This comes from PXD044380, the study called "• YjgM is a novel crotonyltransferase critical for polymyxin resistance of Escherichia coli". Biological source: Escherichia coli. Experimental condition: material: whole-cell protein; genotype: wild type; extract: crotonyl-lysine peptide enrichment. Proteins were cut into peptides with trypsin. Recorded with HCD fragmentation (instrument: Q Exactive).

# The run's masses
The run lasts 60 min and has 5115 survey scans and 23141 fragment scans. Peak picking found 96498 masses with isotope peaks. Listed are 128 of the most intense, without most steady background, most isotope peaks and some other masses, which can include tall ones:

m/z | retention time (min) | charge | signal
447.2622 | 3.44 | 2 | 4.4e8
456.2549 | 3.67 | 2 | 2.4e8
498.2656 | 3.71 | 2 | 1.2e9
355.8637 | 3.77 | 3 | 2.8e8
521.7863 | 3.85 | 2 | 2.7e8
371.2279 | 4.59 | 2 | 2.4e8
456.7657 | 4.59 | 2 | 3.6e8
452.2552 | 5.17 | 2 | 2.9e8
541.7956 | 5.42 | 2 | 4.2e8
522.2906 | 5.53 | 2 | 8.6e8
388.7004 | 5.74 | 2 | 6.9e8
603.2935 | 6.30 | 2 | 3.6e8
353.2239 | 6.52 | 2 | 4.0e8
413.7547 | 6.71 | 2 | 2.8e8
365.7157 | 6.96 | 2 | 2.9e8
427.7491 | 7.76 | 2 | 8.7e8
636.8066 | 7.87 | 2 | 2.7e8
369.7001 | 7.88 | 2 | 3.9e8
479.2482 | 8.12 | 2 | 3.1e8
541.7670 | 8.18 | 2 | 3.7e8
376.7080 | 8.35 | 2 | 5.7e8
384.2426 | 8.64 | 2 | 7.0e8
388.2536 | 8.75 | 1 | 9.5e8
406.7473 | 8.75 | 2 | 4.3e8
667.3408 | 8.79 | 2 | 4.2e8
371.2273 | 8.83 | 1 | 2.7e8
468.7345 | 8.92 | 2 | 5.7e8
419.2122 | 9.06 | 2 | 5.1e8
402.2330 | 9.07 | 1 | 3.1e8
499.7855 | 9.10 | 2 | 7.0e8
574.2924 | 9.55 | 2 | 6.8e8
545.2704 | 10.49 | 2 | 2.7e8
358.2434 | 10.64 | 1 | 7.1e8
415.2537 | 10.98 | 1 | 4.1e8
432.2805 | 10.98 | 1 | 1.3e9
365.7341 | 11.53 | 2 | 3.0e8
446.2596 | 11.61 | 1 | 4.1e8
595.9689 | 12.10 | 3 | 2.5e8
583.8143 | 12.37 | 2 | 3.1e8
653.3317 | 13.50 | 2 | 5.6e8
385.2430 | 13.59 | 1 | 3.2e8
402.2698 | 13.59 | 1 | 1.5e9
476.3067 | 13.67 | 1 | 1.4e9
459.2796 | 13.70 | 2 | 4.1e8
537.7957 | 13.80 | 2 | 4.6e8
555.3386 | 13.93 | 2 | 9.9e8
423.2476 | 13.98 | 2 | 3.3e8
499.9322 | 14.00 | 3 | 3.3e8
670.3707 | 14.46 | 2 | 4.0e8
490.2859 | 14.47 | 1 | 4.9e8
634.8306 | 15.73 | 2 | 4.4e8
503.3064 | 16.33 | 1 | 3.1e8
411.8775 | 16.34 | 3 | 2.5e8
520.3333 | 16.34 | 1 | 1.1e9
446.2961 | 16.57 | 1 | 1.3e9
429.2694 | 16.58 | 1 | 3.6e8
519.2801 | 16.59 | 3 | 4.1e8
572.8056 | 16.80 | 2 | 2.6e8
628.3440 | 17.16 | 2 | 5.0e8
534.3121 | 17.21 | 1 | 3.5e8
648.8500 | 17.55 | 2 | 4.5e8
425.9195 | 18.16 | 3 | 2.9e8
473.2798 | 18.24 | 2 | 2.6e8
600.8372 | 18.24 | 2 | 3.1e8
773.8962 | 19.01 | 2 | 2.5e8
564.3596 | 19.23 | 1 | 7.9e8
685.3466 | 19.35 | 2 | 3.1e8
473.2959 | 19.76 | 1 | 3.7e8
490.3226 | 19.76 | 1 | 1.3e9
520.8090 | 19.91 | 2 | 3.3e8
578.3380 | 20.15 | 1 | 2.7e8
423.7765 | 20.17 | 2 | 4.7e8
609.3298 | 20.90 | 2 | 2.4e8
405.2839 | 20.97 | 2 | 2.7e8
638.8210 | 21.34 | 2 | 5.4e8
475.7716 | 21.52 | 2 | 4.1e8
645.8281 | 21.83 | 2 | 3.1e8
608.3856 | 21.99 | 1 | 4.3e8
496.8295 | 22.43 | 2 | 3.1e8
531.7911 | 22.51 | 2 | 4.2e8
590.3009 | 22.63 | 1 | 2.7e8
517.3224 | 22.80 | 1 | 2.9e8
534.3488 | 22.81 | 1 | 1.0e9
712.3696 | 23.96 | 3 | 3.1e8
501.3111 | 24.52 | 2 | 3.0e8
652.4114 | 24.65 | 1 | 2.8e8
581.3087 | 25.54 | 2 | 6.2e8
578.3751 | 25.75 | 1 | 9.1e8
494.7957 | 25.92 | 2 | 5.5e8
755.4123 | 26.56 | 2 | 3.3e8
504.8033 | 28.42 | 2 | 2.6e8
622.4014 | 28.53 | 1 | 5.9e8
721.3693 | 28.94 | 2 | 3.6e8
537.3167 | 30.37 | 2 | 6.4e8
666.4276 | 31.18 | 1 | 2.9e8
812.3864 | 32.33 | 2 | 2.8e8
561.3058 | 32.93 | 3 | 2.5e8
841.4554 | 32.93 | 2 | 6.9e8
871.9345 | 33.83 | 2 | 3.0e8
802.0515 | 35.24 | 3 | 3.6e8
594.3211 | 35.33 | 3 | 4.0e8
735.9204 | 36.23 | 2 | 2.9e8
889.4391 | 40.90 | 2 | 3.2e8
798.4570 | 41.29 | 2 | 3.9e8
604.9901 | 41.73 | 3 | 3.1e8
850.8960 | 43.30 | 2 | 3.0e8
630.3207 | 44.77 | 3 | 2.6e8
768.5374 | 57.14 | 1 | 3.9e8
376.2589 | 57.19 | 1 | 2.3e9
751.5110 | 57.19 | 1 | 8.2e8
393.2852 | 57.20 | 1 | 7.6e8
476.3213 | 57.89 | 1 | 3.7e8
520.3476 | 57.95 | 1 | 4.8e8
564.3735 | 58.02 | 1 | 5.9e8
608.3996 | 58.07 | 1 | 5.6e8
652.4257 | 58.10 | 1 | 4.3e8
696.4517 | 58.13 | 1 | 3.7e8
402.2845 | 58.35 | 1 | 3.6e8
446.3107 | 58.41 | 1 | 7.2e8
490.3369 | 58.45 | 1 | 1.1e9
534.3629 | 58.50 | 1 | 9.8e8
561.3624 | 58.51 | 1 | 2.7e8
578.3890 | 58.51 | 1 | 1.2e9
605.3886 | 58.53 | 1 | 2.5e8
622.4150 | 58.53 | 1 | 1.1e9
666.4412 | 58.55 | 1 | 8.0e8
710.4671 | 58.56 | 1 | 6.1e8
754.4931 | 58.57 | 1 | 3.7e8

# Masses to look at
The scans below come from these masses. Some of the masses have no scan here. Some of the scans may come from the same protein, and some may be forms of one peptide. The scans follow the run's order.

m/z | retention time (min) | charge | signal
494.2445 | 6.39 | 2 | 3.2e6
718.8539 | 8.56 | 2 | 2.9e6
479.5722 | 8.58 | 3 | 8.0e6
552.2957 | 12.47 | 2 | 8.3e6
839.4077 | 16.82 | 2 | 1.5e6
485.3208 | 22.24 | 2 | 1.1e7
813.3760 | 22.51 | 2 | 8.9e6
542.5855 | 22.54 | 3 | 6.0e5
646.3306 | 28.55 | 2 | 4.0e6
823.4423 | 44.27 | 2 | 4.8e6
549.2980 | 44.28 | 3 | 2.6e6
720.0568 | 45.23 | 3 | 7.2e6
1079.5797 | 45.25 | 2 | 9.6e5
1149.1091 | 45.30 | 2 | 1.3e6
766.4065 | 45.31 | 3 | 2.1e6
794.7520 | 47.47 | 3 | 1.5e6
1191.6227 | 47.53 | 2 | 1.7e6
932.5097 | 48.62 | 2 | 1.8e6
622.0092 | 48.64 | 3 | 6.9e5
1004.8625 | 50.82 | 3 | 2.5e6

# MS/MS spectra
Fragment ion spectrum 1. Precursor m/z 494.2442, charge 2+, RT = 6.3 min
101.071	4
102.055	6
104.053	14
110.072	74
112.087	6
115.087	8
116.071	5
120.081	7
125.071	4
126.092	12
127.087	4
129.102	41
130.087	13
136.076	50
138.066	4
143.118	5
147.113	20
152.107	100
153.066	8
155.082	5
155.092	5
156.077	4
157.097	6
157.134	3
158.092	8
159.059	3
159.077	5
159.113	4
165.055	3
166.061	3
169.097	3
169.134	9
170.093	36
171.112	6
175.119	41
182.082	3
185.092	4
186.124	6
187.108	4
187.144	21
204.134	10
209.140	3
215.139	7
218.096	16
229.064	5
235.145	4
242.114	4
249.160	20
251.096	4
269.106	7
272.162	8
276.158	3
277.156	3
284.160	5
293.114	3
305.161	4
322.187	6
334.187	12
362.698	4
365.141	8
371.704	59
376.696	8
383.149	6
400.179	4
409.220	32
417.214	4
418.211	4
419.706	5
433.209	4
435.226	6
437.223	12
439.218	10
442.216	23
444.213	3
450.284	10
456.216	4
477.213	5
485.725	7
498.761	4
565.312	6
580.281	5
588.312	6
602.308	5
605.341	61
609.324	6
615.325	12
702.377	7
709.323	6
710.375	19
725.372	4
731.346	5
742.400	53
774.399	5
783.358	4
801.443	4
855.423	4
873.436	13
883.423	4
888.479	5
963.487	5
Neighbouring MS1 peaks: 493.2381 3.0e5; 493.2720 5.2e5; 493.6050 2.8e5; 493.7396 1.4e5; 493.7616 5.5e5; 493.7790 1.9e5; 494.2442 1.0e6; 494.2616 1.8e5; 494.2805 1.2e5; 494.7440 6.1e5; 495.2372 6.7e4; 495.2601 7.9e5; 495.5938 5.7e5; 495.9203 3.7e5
Fragment matches: 175.119 y1+ +R | 322.187 y2+ +F | 409.220 y3+ +S | 605.341 y4+ +K(+68.03) | 742.400 y5+ +H | 371.704 y5++ | 873.436 y6+ +M | 437.223 y6++ | 383.149 b3+ +NMH | 158.092 y1-NH3+ | 305.161 y2-NH3+ | 588.312 y4-NH3+ | 725.372 y5-NH3+ | 362.698 y5-H2O++ | 855.423 y6-H2O+ | 229.064 b2-NH3+ | 365.141 b3-H2O+ | 218.096 a2+ | 104.053 imm M | 110.072 imm H | 112.087 imm R-NH3 | 120.081 imm F
First choice: NMHK(+68.03)SFR
Assignment confidence: probable, 90%
Competing matches: none

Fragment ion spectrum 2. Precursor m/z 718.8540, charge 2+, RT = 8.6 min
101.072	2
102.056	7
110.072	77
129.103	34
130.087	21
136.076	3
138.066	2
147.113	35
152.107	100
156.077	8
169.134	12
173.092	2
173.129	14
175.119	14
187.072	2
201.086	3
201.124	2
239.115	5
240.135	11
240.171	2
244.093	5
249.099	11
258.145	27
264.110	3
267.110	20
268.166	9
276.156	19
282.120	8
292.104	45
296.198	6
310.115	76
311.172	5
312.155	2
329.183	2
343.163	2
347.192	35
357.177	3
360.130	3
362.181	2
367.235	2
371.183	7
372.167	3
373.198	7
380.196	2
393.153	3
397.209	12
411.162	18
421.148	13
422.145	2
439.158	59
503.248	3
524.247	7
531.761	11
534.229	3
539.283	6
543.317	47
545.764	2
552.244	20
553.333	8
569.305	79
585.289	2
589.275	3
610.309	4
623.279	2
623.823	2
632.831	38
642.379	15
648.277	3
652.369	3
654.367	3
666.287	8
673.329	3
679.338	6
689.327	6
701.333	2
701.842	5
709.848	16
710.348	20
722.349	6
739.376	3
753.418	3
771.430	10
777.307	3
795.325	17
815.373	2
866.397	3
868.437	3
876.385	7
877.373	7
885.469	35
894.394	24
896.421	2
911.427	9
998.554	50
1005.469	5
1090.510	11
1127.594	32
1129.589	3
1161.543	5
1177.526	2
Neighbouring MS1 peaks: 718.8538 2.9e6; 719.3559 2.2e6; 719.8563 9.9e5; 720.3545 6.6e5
Fragment matches: 147.113 y1+ +K | 276.156 y2+ +E | 347.192 y3+ +A | 543.317 y4+ +K(+68.03) | 642.379 y5+ +V | 771.430 y6+ +E | 885.469 y7+ +N | 998.554 y8+ +L | 1127.594 y9+ +E | 632.831 y10++ +H | 310.115 b3+ +GDH | 439.158 b4+ +E | 552.244 b5+ +L | 666.287 b6+ +N | 795.325 b7+ +E | 894.394 b8+ +V | 1090.510 b9+ +K(+68.03) | 545.764 b9++ | 1161.543 b10+ +A | 129.103 y1-H2O+ | 130.087 y1-NH3+ | 258.145 y2-H2O+ | 329.183 y3-H2O+ | 753.418 y6-H2O+ | 868.437 y7-NH3+ | 623.823 y10-H2O++ | 292.104 b3-H2O+ | 421.148 b4-H2O+ | 534.229 b5-H2O+ | 648.277 b6-H2O+ | 777.307 b7-H2O+ | 876.385 b8-H2O+ | 877.373 b8-NH3+ | 282.120 a3+ | 411.162 a4+ | 524.247 a5+ | 866.397 a8+ | 709.848 prec-H2O++ | 710.348 prec-NH3++ | 173.092 int. AE-CO | 201.086 int. AE | 239.115 int. HE-CO | 240.171 int. K(+68.03)A-CO | 244.093 int. NE | 249.099 int. HE-H2O | 267.110 int. HE | 268.166 int. K(+68.03)A | 296.198 int. VK(+68.03) | 343.163 int. NEV | 357.177 int. ELN | 362.181 int. HEL-H2O | 367.235 int. VK(+68.03)A | 380.196 int. HEL | 397.209 int. K(+68.03)AE | 539.283 int. NEVK(+68.03) | 102.056 imm E | 110.072 imm H
First choice: GDHELNEVK(+68.03)AEK
Assignment confidence: confident, 99%
Competing matches: none

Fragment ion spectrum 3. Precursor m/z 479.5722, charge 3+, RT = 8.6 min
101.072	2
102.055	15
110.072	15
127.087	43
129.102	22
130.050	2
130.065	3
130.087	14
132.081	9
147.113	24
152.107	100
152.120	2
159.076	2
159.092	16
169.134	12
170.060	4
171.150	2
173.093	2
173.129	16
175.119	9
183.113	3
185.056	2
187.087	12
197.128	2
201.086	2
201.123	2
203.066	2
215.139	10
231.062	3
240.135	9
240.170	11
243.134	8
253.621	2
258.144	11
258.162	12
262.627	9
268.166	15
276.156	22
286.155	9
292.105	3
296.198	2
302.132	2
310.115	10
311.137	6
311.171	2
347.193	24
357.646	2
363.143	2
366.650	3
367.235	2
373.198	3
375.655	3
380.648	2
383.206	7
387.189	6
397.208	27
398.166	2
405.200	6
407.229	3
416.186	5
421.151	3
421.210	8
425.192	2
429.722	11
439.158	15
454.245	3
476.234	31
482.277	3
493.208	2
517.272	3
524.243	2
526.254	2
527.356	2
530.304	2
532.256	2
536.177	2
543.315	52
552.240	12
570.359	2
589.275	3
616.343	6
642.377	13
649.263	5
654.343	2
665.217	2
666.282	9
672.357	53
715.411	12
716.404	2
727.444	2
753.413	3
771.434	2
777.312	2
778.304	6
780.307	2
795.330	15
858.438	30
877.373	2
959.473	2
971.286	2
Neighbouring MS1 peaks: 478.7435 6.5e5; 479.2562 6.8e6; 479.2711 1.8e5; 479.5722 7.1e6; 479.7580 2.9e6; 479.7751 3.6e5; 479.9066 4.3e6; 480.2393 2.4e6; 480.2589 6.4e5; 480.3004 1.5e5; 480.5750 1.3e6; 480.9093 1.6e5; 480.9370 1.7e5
The same neutral mass as scan 2, at another charge and at about the same time. The peaks in common include that scan's b6+, b7+, y1+, y2+, y3+, y4+, y5+ and y6+.
Fragment matches: 147.113 y1+ +K | 276.156 y2+ +E | 347.193 y3+ +A | 543.315 y4+ +K(+68.03) | 642.377 y5+ +V | 771.434 y6+ +E | 310.115 b3+ +GDH | 439.158 b4+ +E | 552.240 b5+ +L | 666.282 b6+ +N | 795.330 b7+ +E | 398.166 b7++ | 129.102 y1-H2O+ | 130.087 y1-NH3+ | 258.144 y2-H2O+ | 753.413 y6-H2O+ | 292.105 b3-H2O+ | 421.151 b4-H2O+ | 649.263 b6-NH3+ | 777.312 b7-H2O+ | 778.304 b7-NH3+ | 877.373 b8-NH3+ | 524.243 a5+ | 367.235 int. VK(+68.03)A | 397.208 int. K(+68.03)AE | 102.055 imm E | 110.072 imm H
First choice: GDHELNEVK(+68.03)AEK
Assignment confidence: confident, 99%
Competing matches: none

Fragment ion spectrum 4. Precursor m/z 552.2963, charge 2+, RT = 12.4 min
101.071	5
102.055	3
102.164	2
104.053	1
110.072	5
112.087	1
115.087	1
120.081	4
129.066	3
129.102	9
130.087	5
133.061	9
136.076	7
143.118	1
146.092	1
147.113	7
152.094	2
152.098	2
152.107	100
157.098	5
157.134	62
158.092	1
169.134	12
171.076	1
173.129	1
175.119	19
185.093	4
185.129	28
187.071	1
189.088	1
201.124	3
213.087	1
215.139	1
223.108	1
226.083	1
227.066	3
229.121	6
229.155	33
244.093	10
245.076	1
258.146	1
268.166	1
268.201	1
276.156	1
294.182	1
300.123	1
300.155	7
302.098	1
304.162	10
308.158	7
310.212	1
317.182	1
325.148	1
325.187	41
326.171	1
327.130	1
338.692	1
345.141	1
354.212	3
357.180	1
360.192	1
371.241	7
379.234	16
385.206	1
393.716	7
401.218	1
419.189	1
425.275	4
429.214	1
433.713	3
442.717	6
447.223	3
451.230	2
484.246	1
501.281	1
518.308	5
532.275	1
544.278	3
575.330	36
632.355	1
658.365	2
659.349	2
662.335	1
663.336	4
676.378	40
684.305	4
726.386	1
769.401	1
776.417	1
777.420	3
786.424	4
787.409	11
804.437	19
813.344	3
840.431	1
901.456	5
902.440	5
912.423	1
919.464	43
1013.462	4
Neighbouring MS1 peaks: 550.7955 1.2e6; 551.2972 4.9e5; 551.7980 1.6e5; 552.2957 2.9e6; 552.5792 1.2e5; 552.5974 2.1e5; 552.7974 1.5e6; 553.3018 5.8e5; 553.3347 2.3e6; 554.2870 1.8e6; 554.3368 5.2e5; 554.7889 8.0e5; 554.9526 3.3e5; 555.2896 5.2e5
Fragment matches: 175.119 y1+ +R | 371.241 y2+ +K(+68.03) | 518.308 y3+ +F | 575.330 y4+ +G | 676.378 y5+ +T | 338.692 y5++ | 804.437 y6+ +Q | 919.464 y7+ +D | 185.129 b2+ +AL | 300.155 b3+ +D | 158.092 y1-NH3+ | 354.212 y2-NH3+ | 501.281 y3-NH3+ | 658.365 y5-H2O+ | 659.349 y5-NH3+ | 786.424 y6-H2O+ | 787.409 y6-NH3+ | 393.716 y6-H2O++ | 901.456 y7-H2O+ | 902.440 y7-NH3+ | 451.230 y7-H2O++ | 157.134 a2+ | 244.093 int. DQ | 327.130 int. DQT-H2O | 345.141 int. DQT | 357.180 int. LDQ | 401.218 int. GFK(+68.03) | 101.071 imm Q | 112.087 imm R-NH3 | 120.081 imm F
First choice: ALDQTGFK(+68.03)R
Assignment confidence: confident, 99%
Competing matches: none

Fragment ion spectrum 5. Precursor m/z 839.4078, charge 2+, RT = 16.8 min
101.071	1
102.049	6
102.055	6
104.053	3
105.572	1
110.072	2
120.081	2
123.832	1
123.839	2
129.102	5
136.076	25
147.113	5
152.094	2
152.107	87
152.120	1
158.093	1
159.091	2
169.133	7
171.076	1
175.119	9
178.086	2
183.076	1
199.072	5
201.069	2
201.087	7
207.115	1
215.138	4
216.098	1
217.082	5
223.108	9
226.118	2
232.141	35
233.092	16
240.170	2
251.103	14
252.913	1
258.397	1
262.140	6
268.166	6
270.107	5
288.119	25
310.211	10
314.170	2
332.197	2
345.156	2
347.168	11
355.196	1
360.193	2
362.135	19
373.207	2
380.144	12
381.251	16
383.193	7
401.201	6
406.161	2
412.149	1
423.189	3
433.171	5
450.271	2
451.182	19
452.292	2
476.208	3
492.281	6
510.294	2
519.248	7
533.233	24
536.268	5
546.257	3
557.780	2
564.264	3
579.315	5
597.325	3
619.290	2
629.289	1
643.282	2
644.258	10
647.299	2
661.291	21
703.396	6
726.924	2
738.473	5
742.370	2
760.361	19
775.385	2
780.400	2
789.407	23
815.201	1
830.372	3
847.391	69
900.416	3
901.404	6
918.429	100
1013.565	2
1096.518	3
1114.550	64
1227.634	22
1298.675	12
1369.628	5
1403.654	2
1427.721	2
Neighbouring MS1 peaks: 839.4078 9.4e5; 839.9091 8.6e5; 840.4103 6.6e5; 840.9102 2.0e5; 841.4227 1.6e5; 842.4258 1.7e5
Fragment matches: 175.119 y1+ +R | 232.141 y2+ +G | 347.168 y3+ +D | 476.208 y4+ +E | 533.233 y5+ +G | 661.291 y6+ +Q | 760.361 y7+ +V | 847.391 y8+ +S | 918.429 y9+ +A | 1114.550 y10+ +K(+68.03) | 557.780 y10++ | 1227.634 y11+ +L | 1298.675 y12+ +A | 1427.721 y13+ +E | 251.103 b2+ +YS | 380.144 b3+ +E | 451.182 b4+ +A | 564.264 b5+ +L | 158.093 y1-NH3+ | 643.282 y6-H2O+ | 644.258 y6-NH3+ | 830.372 y8-NH3+ | 900.416 y9-H2O+ | 901.404 y9-NH3+ | 233.092 b2-H2O+ | 362.135 b3-H2O+ | 433.171 b4-H2O+ | 546.257 b5-H2O+ | 742.370 b6-H2O+ | 223.108 a2+ | 423.189 a4+ | 183.076 int. EA-H2O | 199.072 int. SE-H2O | 201.087 int. EA | 217.082 int. SE | 240.170 int. K(+68.03)A-CO | 268.166 int. K(+68.03)A | 270.107 int. SEA-H2O | 288.119 int. SEA | 310.211 int. LK(+68.03) | 314.170 int. EAL | 355.196 int. K(+68.03)AS | 381.251 int. ALK(+68.03) | 401.201 int. SEAL | 510.294 int. EALK(+68.03) | 101.071 imm Q | 102.055 imm E | 136.076 imm Y
First choice: YSEALK(+68.03)ASVQGEDGR
Assignment confidence: confident, 99%
Competing matches: none

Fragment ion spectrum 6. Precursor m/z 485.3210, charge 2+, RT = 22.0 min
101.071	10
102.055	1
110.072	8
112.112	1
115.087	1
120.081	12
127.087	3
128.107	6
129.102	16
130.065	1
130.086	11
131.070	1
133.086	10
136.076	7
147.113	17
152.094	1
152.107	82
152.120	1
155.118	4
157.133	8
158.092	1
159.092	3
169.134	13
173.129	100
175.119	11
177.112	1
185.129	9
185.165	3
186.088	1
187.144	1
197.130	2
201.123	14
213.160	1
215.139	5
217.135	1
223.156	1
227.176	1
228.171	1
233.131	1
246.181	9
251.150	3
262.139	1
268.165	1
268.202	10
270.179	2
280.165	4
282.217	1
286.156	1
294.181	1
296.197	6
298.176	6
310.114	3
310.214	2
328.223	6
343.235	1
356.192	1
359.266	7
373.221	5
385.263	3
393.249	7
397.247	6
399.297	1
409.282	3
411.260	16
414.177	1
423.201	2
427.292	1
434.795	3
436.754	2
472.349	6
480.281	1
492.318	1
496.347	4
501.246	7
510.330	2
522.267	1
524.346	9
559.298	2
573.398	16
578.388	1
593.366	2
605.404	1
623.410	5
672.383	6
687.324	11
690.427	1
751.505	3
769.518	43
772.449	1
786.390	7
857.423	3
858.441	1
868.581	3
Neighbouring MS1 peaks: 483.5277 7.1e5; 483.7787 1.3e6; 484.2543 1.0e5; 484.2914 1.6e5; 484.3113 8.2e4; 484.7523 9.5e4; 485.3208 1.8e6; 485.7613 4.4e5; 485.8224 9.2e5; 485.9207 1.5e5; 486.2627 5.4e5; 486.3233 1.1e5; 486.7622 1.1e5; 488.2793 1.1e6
Fragment matches: 147.113 y1+ +K | 246.181 y2+ +V | 359.266 y3+ +L | 472.349 y4+ +L | 573.398 y5+ +T | 769.518 y6+ +K(+68.03) | 385.263 y6++ | 868.581 y7+ +V | 434.795 y7++ | 201.123 b2+ +TV | 397.247 b3+ +K(+68.03) | 129.102 y1-H2O+ | 130.086 y1-NH3+ | 228.171 y2-H2O+ | 751.505 y6-H2O+ | 480.281 b4-H2O+ | 593.366 b5-H2O+ | 173.129 a2+ | 310.214 int. TLL-H2O | 328.223 int. TLL | 393.249 int. K(+68.03)TL-H2O | 411.260 int. K(+68.03)TL | 427.292 int. TLLV | 510.330 int. VK(+68.03)TL | 524.346 int. K(+68.03)TLL
First choice: TVK(+68.03)TLLVK
Assignment confidence: confident, 99%
Competing matches: none

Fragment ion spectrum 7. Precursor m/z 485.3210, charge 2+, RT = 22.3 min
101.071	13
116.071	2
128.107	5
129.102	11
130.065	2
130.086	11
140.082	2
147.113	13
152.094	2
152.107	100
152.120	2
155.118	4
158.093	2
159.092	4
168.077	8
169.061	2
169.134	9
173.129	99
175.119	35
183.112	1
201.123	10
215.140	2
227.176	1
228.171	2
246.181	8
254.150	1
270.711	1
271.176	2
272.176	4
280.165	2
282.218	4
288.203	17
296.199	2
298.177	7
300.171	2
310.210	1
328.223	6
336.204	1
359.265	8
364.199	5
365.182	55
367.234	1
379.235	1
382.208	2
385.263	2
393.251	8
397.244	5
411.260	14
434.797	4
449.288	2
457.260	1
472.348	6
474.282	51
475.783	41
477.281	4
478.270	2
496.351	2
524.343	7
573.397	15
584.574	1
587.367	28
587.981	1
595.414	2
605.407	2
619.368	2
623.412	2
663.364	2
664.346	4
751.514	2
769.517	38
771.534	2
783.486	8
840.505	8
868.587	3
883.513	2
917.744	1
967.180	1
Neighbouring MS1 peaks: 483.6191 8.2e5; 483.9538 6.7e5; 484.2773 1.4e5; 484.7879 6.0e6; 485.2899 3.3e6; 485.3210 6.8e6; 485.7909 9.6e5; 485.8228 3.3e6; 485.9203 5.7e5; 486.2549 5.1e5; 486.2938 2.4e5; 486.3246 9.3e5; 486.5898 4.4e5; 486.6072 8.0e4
Same precursor as scan 6 and at about the same time. Shared peaks include scan 6's y2+, y3+, y4+, y5+, y6+, y6++, y7+ and y7++.
Fragment matches: 147.113 y1+ +K | 246.181 y2+ +V | 359.265 y3+ +L | 472.348 y4+ +L | 573.397 y5+ +T | 769.517 y6+ +K(+68.03) | 385.263 y6++ | 868.587 y7+ +V | 434.797 y7++ | 201.123 b2+ +TV | 397.244 b3+ +K(+68.03) | 129.102 y1-H2O+ | 130.086 y1-NH3+ | 228.171 y2-H2O+ | 751.514 y6-H2O+ | 183.112 b2-H2O+ | 379.235 b3-H2O+ | 173.129 a2+ | 328.223 int. TLL | 393.251 int. K(+68.03)TL-H2O | 411.260 int. K(+68.03)TL | 524.343 int. K(+68.03)TLL
First choice: TVK(+68.03)TLLVK
Assignment confidence: confident, 99%
Competing matches: none

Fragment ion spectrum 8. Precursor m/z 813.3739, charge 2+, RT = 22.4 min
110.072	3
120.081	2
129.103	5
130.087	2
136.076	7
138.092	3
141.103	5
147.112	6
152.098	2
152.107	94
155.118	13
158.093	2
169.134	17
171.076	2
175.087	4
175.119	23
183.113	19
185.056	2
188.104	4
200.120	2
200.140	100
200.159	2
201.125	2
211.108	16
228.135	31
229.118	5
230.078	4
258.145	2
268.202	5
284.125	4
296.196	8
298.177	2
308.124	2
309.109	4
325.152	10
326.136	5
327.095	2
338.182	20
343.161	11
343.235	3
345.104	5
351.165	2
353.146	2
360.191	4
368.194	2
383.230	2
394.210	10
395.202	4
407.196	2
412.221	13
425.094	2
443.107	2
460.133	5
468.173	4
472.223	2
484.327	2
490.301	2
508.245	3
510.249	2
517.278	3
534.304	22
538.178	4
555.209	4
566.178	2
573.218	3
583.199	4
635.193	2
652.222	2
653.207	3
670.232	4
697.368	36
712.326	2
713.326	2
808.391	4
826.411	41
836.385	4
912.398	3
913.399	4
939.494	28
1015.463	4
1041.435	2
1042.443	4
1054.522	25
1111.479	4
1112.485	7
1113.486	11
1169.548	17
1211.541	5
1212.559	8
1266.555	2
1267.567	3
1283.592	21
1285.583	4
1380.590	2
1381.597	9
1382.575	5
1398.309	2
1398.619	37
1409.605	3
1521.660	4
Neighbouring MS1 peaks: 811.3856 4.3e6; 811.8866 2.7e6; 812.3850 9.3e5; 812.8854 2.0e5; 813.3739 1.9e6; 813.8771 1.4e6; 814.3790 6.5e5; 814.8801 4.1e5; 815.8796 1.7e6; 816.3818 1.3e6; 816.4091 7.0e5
Fragment matches: 175.119 y1+ +R | 338.182 y2+ +Y | 534.304 y3+ +K(+68.03) | 697.368 y4+ +Y | 826.411 y5+ +E | 939.494 y6+ +I | 1054.522 y7+ +D | 1169.548 y8+ +D | 1283.592 y9+ +N | 1398.619 y10+ +D | 228.135 b2+ +NL | 343.161 b3+ +D | 158.093 y1-NH3+ | 517.278 y3-NH3+ | 1266.555 y9-NH3+ | 1381.597 y10-NH3+ | 211.108 b2-NH3+ | 325.152 b3-H2O+ | 326.136 b3-NH3+ | 555.209 b5-NH3+ | 670.232 b6-NH3+ | 200.140 a2+ | 201.125 int. LD-CO | 229.118 int. LD | 230.078 int. DN | 345.104 int. DND | 360.191 int. YK(+68.03) | 460.133 int. DNDD | 136.076 imm Y | 1267.567 y9-NH3+ iso1
First choice: NLDNDDIEYK(+68.03)YR
Assignment confidence: confident, 99%
Competing matches: none

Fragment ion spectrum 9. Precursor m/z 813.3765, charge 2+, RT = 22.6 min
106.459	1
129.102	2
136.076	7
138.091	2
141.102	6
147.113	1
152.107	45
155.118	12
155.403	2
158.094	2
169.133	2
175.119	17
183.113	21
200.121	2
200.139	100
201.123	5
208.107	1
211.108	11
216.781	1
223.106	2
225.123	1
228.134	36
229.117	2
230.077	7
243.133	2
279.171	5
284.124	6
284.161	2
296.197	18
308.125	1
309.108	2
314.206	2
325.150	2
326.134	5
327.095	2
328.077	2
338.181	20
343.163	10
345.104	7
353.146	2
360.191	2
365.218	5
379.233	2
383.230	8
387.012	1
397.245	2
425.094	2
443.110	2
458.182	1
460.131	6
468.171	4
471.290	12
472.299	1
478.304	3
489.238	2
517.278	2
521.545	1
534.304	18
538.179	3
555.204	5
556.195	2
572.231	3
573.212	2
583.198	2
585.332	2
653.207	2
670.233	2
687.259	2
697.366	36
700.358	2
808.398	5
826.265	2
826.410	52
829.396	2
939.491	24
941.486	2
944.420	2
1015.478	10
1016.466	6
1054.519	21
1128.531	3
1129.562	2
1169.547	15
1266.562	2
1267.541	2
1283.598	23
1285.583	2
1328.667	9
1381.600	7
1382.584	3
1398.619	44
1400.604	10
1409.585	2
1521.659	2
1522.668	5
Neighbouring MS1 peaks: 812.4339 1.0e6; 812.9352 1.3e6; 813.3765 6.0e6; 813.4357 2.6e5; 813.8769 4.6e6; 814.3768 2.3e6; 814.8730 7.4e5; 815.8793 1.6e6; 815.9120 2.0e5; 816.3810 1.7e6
The same precursor as scan 8 and at about the same time. Recurring here: that scan's y3+, y4+, y5+, y6+, y7+, y8+, y9+ and y10+.
Fragment matches: 175.119 y1+ +R | 338.181 y2+ +Y | 534.304 y3+ +K(+68.03) | 697.366 y4+ +Y | 826.410 y5+ +E | 939.491 y6+ +I | 1054.519 y7+ +D | 1169.547 y8+ +D | 1283.598 y9+ +N | 1398.619 y10+ +D | 228.134 b2+ +NL | 343.163 b3+ +D | 572.231 b5+ +ND | 687.259 b6+ +D | 158.094 y1-NH3+ | 517.278 y3-NH3+ | 808.398 y5-H2O+ | 1266.562 y9-NH3+ | 1381.600 y10-NH3+ | 211.108 b2-NH3+ | 325.150 b3-H2O+ | 326.134 b3-NH3+ | 555.204 b5-NH3+ | 670.233 b6-NH3+ | 200.139 a2+ | 201.123 int. LD-CO | 225.123 int. IE-H2O | 229.117 int. LD | 230.077 int. DN | 243.133 int. IE | 345.104 int. DND | 360.191 int. YK(+68.03) | 460.131 int. DNDD | 489.238 int. EYK(+68.03) | 136.076 imm Y
First choice: NLDNDDIEYK(+68.03)YR
Assignment confidence: confident, 99%
Competing matches: none

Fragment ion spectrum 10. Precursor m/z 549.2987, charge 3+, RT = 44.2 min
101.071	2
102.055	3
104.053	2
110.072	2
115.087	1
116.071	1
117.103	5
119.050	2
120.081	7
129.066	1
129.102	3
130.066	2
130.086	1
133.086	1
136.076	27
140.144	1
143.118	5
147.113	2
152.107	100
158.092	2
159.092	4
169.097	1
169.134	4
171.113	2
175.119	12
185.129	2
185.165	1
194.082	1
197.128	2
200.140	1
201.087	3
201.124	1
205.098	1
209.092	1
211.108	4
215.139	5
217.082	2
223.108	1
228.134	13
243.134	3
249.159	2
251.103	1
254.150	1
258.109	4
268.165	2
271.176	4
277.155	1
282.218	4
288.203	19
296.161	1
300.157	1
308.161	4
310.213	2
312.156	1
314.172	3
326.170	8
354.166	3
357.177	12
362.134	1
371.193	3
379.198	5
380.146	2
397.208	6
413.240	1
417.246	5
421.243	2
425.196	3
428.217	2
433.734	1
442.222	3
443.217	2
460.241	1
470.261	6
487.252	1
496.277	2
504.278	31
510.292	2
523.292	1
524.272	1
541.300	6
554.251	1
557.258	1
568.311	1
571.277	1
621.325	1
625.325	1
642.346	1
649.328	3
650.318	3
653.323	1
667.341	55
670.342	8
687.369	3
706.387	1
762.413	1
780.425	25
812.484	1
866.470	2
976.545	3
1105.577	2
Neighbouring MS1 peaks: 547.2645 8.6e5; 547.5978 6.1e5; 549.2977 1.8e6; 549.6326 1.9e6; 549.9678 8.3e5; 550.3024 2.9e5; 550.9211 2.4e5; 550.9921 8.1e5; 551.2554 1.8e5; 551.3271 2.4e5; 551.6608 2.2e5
Fragment matches: 175.119 y1+ +R | 288.203 y2+ +L | 417.246 y3+ +E | 504.278 y4+ +S | 667.341 y5+ +Y | 780.425 y6+ +L | 976.545 y7+ +K(+68.03) | 228.134 b2+ +VQ | 357.177 b3+ +E | 470.261 b4+ +L | 541.300 b5+ +A | 670.342 b6+ +E | 866.470 b7+ +K(+68.03) | 433.734 b7++ | 158.092 y1-NH3+ | 271.176 y2-NH3+ | 487.252 y4-NH3+ | 649.328 y5-H2O+ | 650.318 y5-NH3+ | 762.413 y6-H2O+ | 211.108 b2-NH3+ | 523.292 b5-H2O+ | 524.272 b5-NH3+ | 200.140 a2+ | 642.346 a6+ | 185.129 int. LA | 201.087 int. AE | 215.139 int. EL-CO | 217.082 int. SE | 223.108 int. YS-CO | 243.134 int. EL | 249.159 int. LY-CO | 251.103 int. YS | 258.109 int. QE | 277.155 int. LY | 282.218 int. K(+68.03)L-CO | 296.161 int. ELA-H2O | 308.161 int. EK(+68.03)-H2O | 310.213 int. K(+68.03)L | 314.172 int. ELA | 326.170 int. EK(+68.03) | 362.134 int. YSE-H2O | 371.193 int. QEL | 379.198 int. AEK(+68.03)-H2O | 380.146 int. YSE | 397.208 int. AEK(+68.03) | 443.217 int. ELAE | 510.292 int. LAEK(+68.03) | 101.071 imm Q | 102.055 imm E | 136.076 imm Y
First choice: VQELAEK(+68.03)LYSELR
Assignment confidence: confident, 99%
Competing matches: none

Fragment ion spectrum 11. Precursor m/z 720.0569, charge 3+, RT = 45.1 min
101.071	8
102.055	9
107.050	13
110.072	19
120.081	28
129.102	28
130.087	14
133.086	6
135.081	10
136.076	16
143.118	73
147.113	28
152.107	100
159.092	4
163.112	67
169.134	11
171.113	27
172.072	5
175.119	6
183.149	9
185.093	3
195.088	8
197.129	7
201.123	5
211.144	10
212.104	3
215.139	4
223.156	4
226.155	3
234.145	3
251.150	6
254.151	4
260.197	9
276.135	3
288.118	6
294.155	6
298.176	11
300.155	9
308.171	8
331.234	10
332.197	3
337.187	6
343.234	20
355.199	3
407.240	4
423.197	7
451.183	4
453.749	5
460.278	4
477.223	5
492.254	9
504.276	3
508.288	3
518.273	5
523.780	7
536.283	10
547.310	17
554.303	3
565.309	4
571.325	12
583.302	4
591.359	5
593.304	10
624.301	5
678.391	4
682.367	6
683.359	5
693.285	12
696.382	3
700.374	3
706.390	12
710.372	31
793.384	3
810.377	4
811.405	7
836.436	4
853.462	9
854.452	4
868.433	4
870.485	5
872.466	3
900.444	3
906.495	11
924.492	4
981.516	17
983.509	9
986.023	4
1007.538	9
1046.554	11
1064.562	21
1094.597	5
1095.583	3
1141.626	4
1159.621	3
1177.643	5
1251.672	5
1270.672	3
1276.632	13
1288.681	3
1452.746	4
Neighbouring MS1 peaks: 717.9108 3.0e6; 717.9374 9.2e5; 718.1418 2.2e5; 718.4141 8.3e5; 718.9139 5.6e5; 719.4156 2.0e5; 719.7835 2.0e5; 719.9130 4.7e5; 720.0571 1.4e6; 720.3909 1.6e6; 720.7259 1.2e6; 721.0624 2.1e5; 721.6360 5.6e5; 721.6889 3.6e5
Fragment matches: 147.113 y1+ +K | 260.197 y2+ +L | 331.234 y3+ +A | 460.278 y4+ +E | 547.310 y5+ +S | 710.372 y6+ +Y | 906.495 y7+ +K(+68.03) | 453.749 y7++ | 1007.538 y8+ +T | 504.276 y8++ | 1064.562 y9+ +G | 1177.643 y10+ +L | 171.113 b2+ +GI | 300.155 b3+ +E | 593.304 b6+ +VGH | 706.390 b7+ +I | 853.462 b8+ +F | 981.516 b9+ +Q | 1094.597 b10+ +L | 129.102 y1-H2O+ | 130.087 y1-NH3+ | 1046.554 y9-H2O+ | 523.780 y9-H2O++ | 1159.621 y10-H2O+ | 1288.681 y11-NH3+ | 986.023 y17-NH3++ | 143.118 a2+ | 565.309 a6+ | 678.391 a7+ | 195.088 int. GH | 223.156 int. HI-CO | 251.150 int. HI | 276.135 int. FQ | 288.118 int. SEA | 294.155 int. VGH | 298.176 int. TK(+68.03) | 308.171 int. GHI | 337.187 int. GTK(+68.03)-H2O | 355.199 int. GTK(+68.03) | 407.240 int. VGHI | 423.197 int. EVGH | 451.183 int. YSEA | 101.071 imm Q | 102.055 imm E | 110.072 imm H | 120.081 imm F | 136.076 imm Y
First choice: GIEVGHIFQLGTK(+68.03)YSEALK
Assignment confidence: confident, 98%
Competing matches: none

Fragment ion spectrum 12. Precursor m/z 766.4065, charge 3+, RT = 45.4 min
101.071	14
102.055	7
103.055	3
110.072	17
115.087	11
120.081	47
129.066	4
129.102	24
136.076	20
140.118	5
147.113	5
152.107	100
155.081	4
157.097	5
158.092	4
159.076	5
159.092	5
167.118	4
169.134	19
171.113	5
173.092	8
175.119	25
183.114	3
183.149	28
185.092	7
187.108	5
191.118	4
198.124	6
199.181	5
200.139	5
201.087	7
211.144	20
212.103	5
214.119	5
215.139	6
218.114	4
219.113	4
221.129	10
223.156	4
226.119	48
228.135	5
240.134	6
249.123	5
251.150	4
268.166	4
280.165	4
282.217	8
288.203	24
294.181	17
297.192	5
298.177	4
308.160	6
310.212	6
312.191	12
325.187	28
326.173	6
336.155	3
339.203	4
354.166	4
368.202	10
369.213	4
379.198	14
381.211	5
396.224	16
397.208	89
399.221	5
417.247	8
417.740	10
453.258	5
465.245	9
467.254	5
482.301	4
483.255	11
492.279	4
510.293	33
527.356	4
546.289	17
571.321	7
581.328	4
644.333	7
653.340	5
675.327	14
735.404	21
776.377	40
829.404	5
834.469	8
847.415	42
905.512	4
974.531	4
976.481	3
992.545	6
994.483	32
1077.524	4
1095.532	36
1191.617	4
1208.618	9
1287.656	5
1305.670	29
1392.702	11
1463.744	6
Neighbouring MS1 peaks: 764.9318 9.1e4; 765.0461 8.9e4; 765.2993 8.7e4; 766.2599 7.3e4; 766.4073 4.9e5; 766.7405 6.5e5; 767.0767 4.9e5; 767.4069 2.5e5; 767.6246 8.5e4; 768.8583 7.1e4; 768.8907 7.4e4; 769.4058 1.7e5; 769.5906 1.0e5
Fragment matches: 175.119 y1+ +R | 288.203 y2+ +I | 417.247 y3+ +E | 546.289 y4+ +E | 675.327 y5+ +E | 776.377 y6+ +T | 847.415 y7+ +A | 994.483 y8+ +F | 1095.532 y9+ +T | 1208.618 y10+ +L | 1305.670 y11+ +P | 653.340 y11++ | 1392.702 y12+ +S | 1463.744 y13+ +A | 201.087 b2+ +AE | 397.208 b3+ +K(+68.03) | 510.293 b4+ +L | 735.404 b6+ +PQ | 368.202 b6++ | 834.469 b7+ +V | 417.740 b7++ | 905.512 b8+ +A | 453.258 b8++ | 992.545 b9+ +S | 158.092 y1-NH3+ | 829.404 y7-H2O+ | 976.481 y8-H2O+ | 1077.524 y9-H2O+ | 1287.656 y11-H2O+ | 644.333 y11-H2O++ | 379.198 b3-H2O+ | 492.279 b4-H2O+ | 974.531 b9-H2O+ | 173.092 a2+ | 369.213 a3+ | 482.301 a4+ | 157.097 int. SP-CO | 159.076 int. AS | 171.113 int. VA | 183.149 int. LP-CO | 185.092 int. SP | 191.118 int. FA-CO | 198.124 int. PQ-CO | 200.139 int. QV-CO | 211.144 int. LP | 215.139 int. LT | 219.113 int. FA | 221.129 int. TF-CO | 226.119 int. PQ | 228.135 int. QV | 249.123 int. TF | 280.165 int. SPL-H2O | 282.217 int. K(+68.03)L-CO | 294.181 int. PLT-H2O | 298.177 int. SPL | 308.160 int. EK(+68.03)-H2O | 310.212 int. K(+68.03)L | 312.191 int. PLT | 325.187 int. PQV | 326.173 int. EK(+68.03) | 339.203 int. LPQ | 396.224 int. PQVA | 399.221 int. SPLT | 483.255 int. PQVAS | 101.071 imm Q | 102.055 imm E | 120.081 imm F
First choice: AEK(+68.03)LPQVASPLTFATEEEIR
Assignment confidence: confident, 99%
Competing matches: none

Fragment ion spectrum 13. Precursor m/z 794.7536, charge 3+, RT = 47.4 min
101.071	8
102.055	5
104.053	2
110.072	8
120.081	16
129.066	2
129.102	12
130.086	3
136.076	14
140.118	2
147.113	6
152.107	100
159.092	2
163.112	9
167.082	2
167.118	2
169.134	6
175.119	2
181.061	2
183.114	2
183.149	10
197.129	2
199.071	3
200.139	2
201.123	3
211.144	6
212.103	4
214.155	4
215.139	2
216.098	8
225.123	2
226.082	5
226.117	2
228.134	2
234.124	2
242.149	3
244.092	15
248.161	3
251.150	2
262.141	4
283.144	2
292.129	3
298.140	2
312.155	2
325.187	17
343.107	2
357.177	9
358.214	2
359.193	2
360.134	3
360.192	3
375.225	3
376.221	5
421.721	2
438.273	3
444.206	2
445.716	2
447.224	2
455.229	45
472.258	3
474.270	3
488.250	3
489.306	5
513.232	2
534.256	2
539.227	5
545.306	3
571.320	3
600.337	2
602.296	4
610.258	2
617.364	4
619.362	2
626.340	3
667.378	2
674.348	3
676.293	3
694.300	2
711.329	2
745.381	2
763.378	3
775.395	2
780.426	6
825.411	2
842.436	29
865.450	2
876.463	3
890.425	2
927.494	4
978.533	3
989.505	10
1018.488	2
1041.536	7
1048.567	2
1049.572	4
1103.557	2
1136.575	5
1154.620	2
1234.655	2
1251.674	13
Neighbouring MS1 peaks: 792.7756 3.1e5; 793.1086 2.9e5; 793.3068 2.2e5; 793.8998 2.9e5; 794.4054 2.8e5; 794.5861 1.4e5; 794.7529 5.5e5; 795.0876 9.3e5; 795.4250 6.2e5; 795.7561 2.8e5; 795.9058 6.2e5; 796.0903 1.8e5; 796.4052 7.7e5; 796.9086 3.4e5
Fragment matches: 147.113 y1+ +K | 248.161 y2+ +T | 376.221 y3+ +Q | 489.306 y4+ +I | 617.364 y5+ +Q | 780.426 y6+ +Y | 927.494 y7+ +F | 1041.536 y8+ +N | 1154.620 y9+ +L | 1251.674 y10+ +P | 626.340 y10++ | 244.092 b2+ +NE | 357.177 b3+ +L | 444.206 b4+ +S | 694.300 b6+ +SY | 890.425 b7+ +K(+68.03) | 445.716 b7++ | 1018.488 b8+ +Q | 129.102 y1-H2O+ | 130.086 y1-NH3+ | 359.193 y3-NH3+ | 600.337 y5-NH3+ | 1234.655 y10-NH3+ | 226.082 b2-H2O+ | 513.232 b5-H2O+ | 676.293 b6-H2O+ | 216.098 a2+ | 325.187 int. PLN | 438.273 int. K(+68.03)QL | 447.224 int. SYK(+68.03) | 472.258 int. PLNF | 488.250 int. YK(+68.03)Q | 534.256 int. SSYK(+68.03) | 763.378 int. PLNFYQ | 101.071 imm Q | 102.055 imm E | 120.081 imm F | 136.076 imm Y
First choice: NELSSYK(+68.03)QLPLNFYQIQTK
Assignment confidence: confident, 99%
Competing matches: none

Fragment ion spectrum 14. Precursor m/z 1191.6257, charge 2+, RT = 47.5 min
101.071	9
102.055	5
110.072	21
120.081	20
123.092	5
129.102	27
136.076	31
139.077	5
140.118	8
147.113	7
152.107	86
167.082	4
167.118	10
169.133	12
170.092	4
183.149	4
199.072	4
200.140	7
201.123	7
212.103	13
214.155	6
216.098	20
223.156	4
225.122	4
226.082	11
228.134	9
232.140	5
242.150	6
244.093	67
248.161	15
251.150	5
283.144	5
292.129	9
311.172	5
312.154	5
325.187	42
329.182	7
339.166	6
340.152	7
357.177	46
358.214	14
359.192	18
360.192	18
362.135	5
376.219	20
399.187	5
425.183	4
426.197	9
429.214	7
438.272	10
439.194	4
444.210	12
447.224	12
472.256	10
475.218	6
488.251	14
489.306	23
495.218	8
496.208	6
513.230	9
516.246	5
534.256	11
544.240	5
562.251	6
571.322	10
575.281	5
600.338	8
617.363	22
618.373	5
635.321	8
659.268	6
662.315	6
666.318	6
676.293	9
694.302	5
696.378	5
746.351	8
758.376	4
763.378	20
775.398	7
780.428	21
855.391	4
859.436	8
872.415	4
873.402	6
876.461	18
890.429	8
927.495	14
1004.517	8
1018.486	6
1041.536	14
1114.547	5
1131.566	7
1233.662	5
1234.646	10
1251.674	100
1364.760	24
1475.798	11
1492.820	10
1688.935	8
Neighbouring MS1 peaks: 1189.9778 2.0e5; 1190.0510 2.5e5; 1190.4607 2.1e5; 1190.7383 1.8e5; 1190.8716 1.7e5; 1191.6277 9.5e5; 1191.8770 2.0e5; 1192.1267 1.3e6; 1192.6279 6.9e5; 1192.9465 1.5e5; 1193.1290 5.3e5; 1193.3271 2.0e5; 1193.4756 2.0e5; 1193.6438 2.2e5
The same neutral mass as scan 13, at another charge and at about the same time. Shared peaks include that scan's y2+, y3+, y4+, y5+, y6+, y7+, y8+ and y10+.
Fragment matches: 147.113 y1+ +K | 248.161 y2+ +T | 376.219 y3+ +Q | 489.306 y4+ +I | 617.363 y5+ +Q | 780.428 y6+ +Y | 927.495 y7+ +F | 1041.536 y8+ +N | 1251.674 y10+ +PL | 1364.760 y11+ +L | 1492.820 y12+ +Q | 1688.935 y13+ +K(+68.03) | 244.093 b2+ +NE | 357.177 b3+ +L | 444.210 b4+ +S | 694.302 b6+ +SY | 890.429 b7+ +K(+68.03) | 1018.486 b8+ +Q | 1131.566 b9+ +L | 129.102 y1-H2O+ | 359.192 y3-NH3+ | 600.338 y5-NH3+ | 1233.662 y10-H2O+ | 1234.646 y10-NH3+ | 1475.798 y12-NH3+ | 226.082 b2-H2O+ | 339.166 b3-H2O+ | 340.152 b3-NH3+ | 426.197 b4-H2O+ | 513.230 b5-H2O+ | 676.293 b6-H2O+ | 872.415 b7-H2O+ | 873.402 b7-NH3+ | 1114.547 b9-NH3+ | 216.098 a2+ | 329.182 a3+ | 200.140 int. LN-CO | 201.123 int. LS | 214.155 int. QL-CO | 228.134 int. LN | 242.150 int. QL | 292.129 int. YQ | 325.187 int. K(+68.03)Q | 360.192 int. YK(+68.03) | 425.183 int. NFY | 429.214 int. SYK(+68.03)-H2O | 438.272 int. K(+68.03)QL | 447.224 int. SYK(+68.03) | 472.256 int. PLNF | 488.251 int. YK(+68.03)Q | 534.256 int. SSYK(+68.03) | 575.281 int. SYK(+68.03)Q | 635.321 int. PLNFY | 763.378 int. PLNFYQ | 101.071 imm Q | 102.055 imm E | 120.081 imm F | 136.076 imm Y
First choice: NELSSYK(+68.03)QLPLNFYQIQTK
Assignment confidence: confident, 99%
Competing matches: none

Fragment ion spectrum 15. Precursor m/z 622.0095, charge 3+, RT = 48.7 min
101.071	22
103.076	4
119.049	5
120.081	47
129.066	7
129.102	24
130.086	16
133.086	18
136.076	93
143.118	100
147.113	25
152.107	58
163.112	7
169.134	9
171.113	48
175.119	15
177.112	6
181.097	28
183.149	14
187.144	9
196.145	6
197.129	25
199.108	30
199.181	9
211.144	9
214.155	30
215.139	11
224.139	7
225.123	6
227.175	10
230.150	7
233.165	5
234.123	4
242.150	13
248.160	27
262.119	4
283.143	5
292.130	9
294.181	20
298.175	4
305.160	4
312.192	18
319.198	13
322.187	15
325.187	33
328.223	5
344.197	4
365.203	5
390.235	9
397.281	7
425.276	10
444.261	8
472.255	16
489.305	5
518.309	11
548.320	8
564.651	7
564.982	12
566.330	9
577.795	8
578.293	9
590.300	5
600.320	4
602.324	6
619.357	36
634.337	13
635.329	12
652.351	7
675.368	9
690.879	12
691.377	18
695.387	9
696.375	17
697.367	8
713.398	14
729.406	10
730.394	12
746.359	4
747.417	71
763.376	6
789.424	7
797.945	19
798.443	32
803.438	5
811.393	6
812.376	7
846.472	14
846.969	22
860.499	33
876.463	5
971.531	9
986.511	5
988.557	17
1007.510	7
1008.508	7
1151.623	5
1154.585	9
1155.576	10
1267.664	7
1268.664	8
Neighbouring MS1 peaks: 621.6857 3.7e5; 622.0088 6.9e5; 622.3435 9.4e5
Fragment matches: 175.119 y1+ +R | 322.187 y2+ +F | 518.309 y3+ +K(+68.03) | 619.357 y4+ +T | 747.417 y5+ +Q | 860.499 y6+ +I | 988.557 y7+ +Q | 1151.623 y8+ +Y | 242.150 b2+ +QL | 566.330 b5+ +PLN | 713.398 b6+ +F | 876.463 b7+ +Y | 305.160 y2-NH3+ | 602.324 y4-NH3+ | 729.406 y5-H2O+ | 730.394 y5-NH3+ | 365.203 y5-H2O++ | 971.531 y7-NH3+ | 224.139 b2-H2O+ | 225.123 b2-NH3+ | 548.320 b5-H2O+ | 695.387 b6-H2O+ | 696.375 b6-NH3+ | 986.511 b8-H2O+ | 101.071 a1+ | 214.155 a2+ | 325.187 int. PLN | 472.255 int. PLNF | 763.376 int. PLNFYQ | 120.081 imm F | 136.076 imm Y
First choice: QLPLNFYQIQTK(+68.03)FR
Assignment confidence: confident, 99%
Competing matches: none

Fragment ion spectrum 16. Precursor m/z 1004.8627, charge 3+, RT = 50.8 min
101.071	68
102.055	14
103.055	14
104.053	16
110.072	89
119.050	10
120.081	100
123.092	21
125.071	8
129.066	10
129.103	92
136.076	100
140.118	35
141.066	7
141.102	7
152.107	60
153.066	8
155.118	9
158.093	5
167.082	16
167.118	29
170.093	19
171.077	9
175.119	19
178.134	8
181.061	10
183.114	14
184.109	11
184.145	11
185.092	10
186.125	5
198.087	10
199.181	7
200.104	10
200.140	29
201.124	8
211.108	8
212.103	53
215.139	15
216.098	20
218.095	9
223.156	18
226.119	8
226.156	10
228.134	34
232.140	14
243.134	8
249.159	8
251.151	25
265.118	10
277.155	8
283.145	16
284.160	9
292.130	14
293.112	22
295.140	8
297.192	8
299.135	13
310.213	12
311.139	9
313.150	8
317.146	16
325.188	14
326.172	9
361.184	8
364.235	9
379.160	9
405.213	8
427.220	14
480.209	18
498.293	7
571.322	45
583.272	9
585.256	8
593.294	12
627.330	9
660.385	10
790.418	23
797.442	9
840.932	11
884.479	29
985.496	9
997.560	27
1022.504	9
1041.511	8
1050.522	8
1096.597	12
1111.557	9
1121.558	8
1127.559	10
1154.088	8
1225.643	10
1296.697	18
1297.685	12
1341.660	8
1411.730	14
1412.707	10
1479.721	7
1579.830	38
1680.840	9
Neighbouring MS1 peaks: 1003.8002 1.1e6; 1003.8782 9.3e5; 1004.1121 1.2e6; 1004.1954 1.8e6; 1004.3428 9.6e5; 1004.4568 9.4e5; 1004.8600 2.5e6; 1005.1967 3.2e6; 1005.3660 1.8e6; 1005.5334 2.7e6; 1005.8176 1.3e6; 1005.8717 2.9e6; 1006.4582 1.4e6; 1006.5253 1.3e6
Fragment matches: 175.119 y1+ +R | 660.385 y5+ | 797.442 y6+ +H | 884.479 y7+ +S | 997.560 y8+ +I | 1296.697 y11+ +AEV | 1411.730 y12+ +D | 1579.830 y14+ +PA | 790.418 y14++ | 840.932 y15++ +T | 1154.088 y20++ | 317.146 b3+ +TSQ | 480.209 b4+ +Y | 593.294 b5+ +L | 1297.685 b23++ | 158.093 y1-NH3+ | 171.077 b2-H2O+ | 299.135 b3-H2O+ | 379.160 int. SQY | 405.213 int. QYL | 427.220 int. K(+68.03)ET | 498.293 int. STLK(+68.03) | 583.272 int. PADAEV | 101.071 imm Q | 102.055 imm E | 104.053 imm M | 110.072 imm H | 136.076 imm Y
First choice: TSQYLLSTLK(+68.03)ETPADAEVISHQLMLR
Assignment confidence: confident, 99%
Competing matches: none

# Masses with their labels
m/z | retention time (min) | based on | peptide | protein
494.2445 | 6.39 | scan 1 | NMHK(+68.03)SFR | proS
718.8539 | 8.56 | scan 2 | GDHELNEVK(+68.03)AEK | proS
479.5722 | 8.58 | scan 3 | GDHELNEVK(+68.03)AEK | proS
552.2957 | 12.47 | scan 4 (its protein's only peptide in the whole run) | ALDQTGFK(+68.03)R | tsaD (rests on one peptide)
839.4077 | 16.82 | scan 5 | YSEALK(+68.03)ASVQGEDGR | proS
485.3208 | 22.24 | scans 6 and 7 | TVK(+68.03)TLLVK | proS
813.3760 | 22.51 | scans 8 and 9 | NLDNDDIEYK(+68.03)YR | proS
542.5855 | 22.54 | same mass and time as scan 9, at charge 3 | NLDNDDIEYK(+68.03)YR | proS
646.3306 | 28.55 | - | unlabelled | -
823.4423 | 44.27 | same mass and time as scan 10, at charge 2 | VQELAEK(+68.03)LYSELR | proS
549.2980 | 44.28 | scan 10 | VQELAEK(+68.03)LYSELR | proS
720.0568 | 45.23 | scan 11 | GIEVGHIFQLGTK(+68.03)YSEALK | proS
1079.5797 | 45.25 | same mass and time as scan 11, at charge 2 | GIEVGHIFQLGTK(+68.03)YSEALK | proS
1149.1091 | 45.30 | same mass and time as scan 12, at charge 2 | AEK(+68.03)LPQVASPLTFATEEEIR | proS
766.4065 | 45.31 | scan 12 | AEK(+68.03)LPQVASPLTFATEEEIR | proS
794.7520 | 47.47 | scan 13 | NELSSYK(+68.03)QLPLNFYQIQTK | proS
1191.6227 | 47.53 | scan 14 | NELSSYK(+68.03)QLPLNFYQIQTK | proS
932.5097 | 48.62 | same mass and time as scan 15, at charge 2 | QLPLNFYQIQTK(+68.03)FR | proS
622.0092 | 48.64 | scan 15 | QLPLNFYQIQTK(+68.03)FR | proS
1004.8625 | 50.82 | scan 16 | TSQYLLSTLK(+68.03)ETPADAEVISHQLMLR | proS

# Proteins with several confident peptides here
- Scans 1, 2, 3, 5, 6, 7, 8, 9, 10, 11, 12, 13, 14, 15 and 16: 11 peptides of Proline--tRNA ligase (proS, Q8X8W2). These scans cover residues 3-28, 120-140, 277-284, 300-328, 408-435, 482-501 and 538-549 of its 572 residues.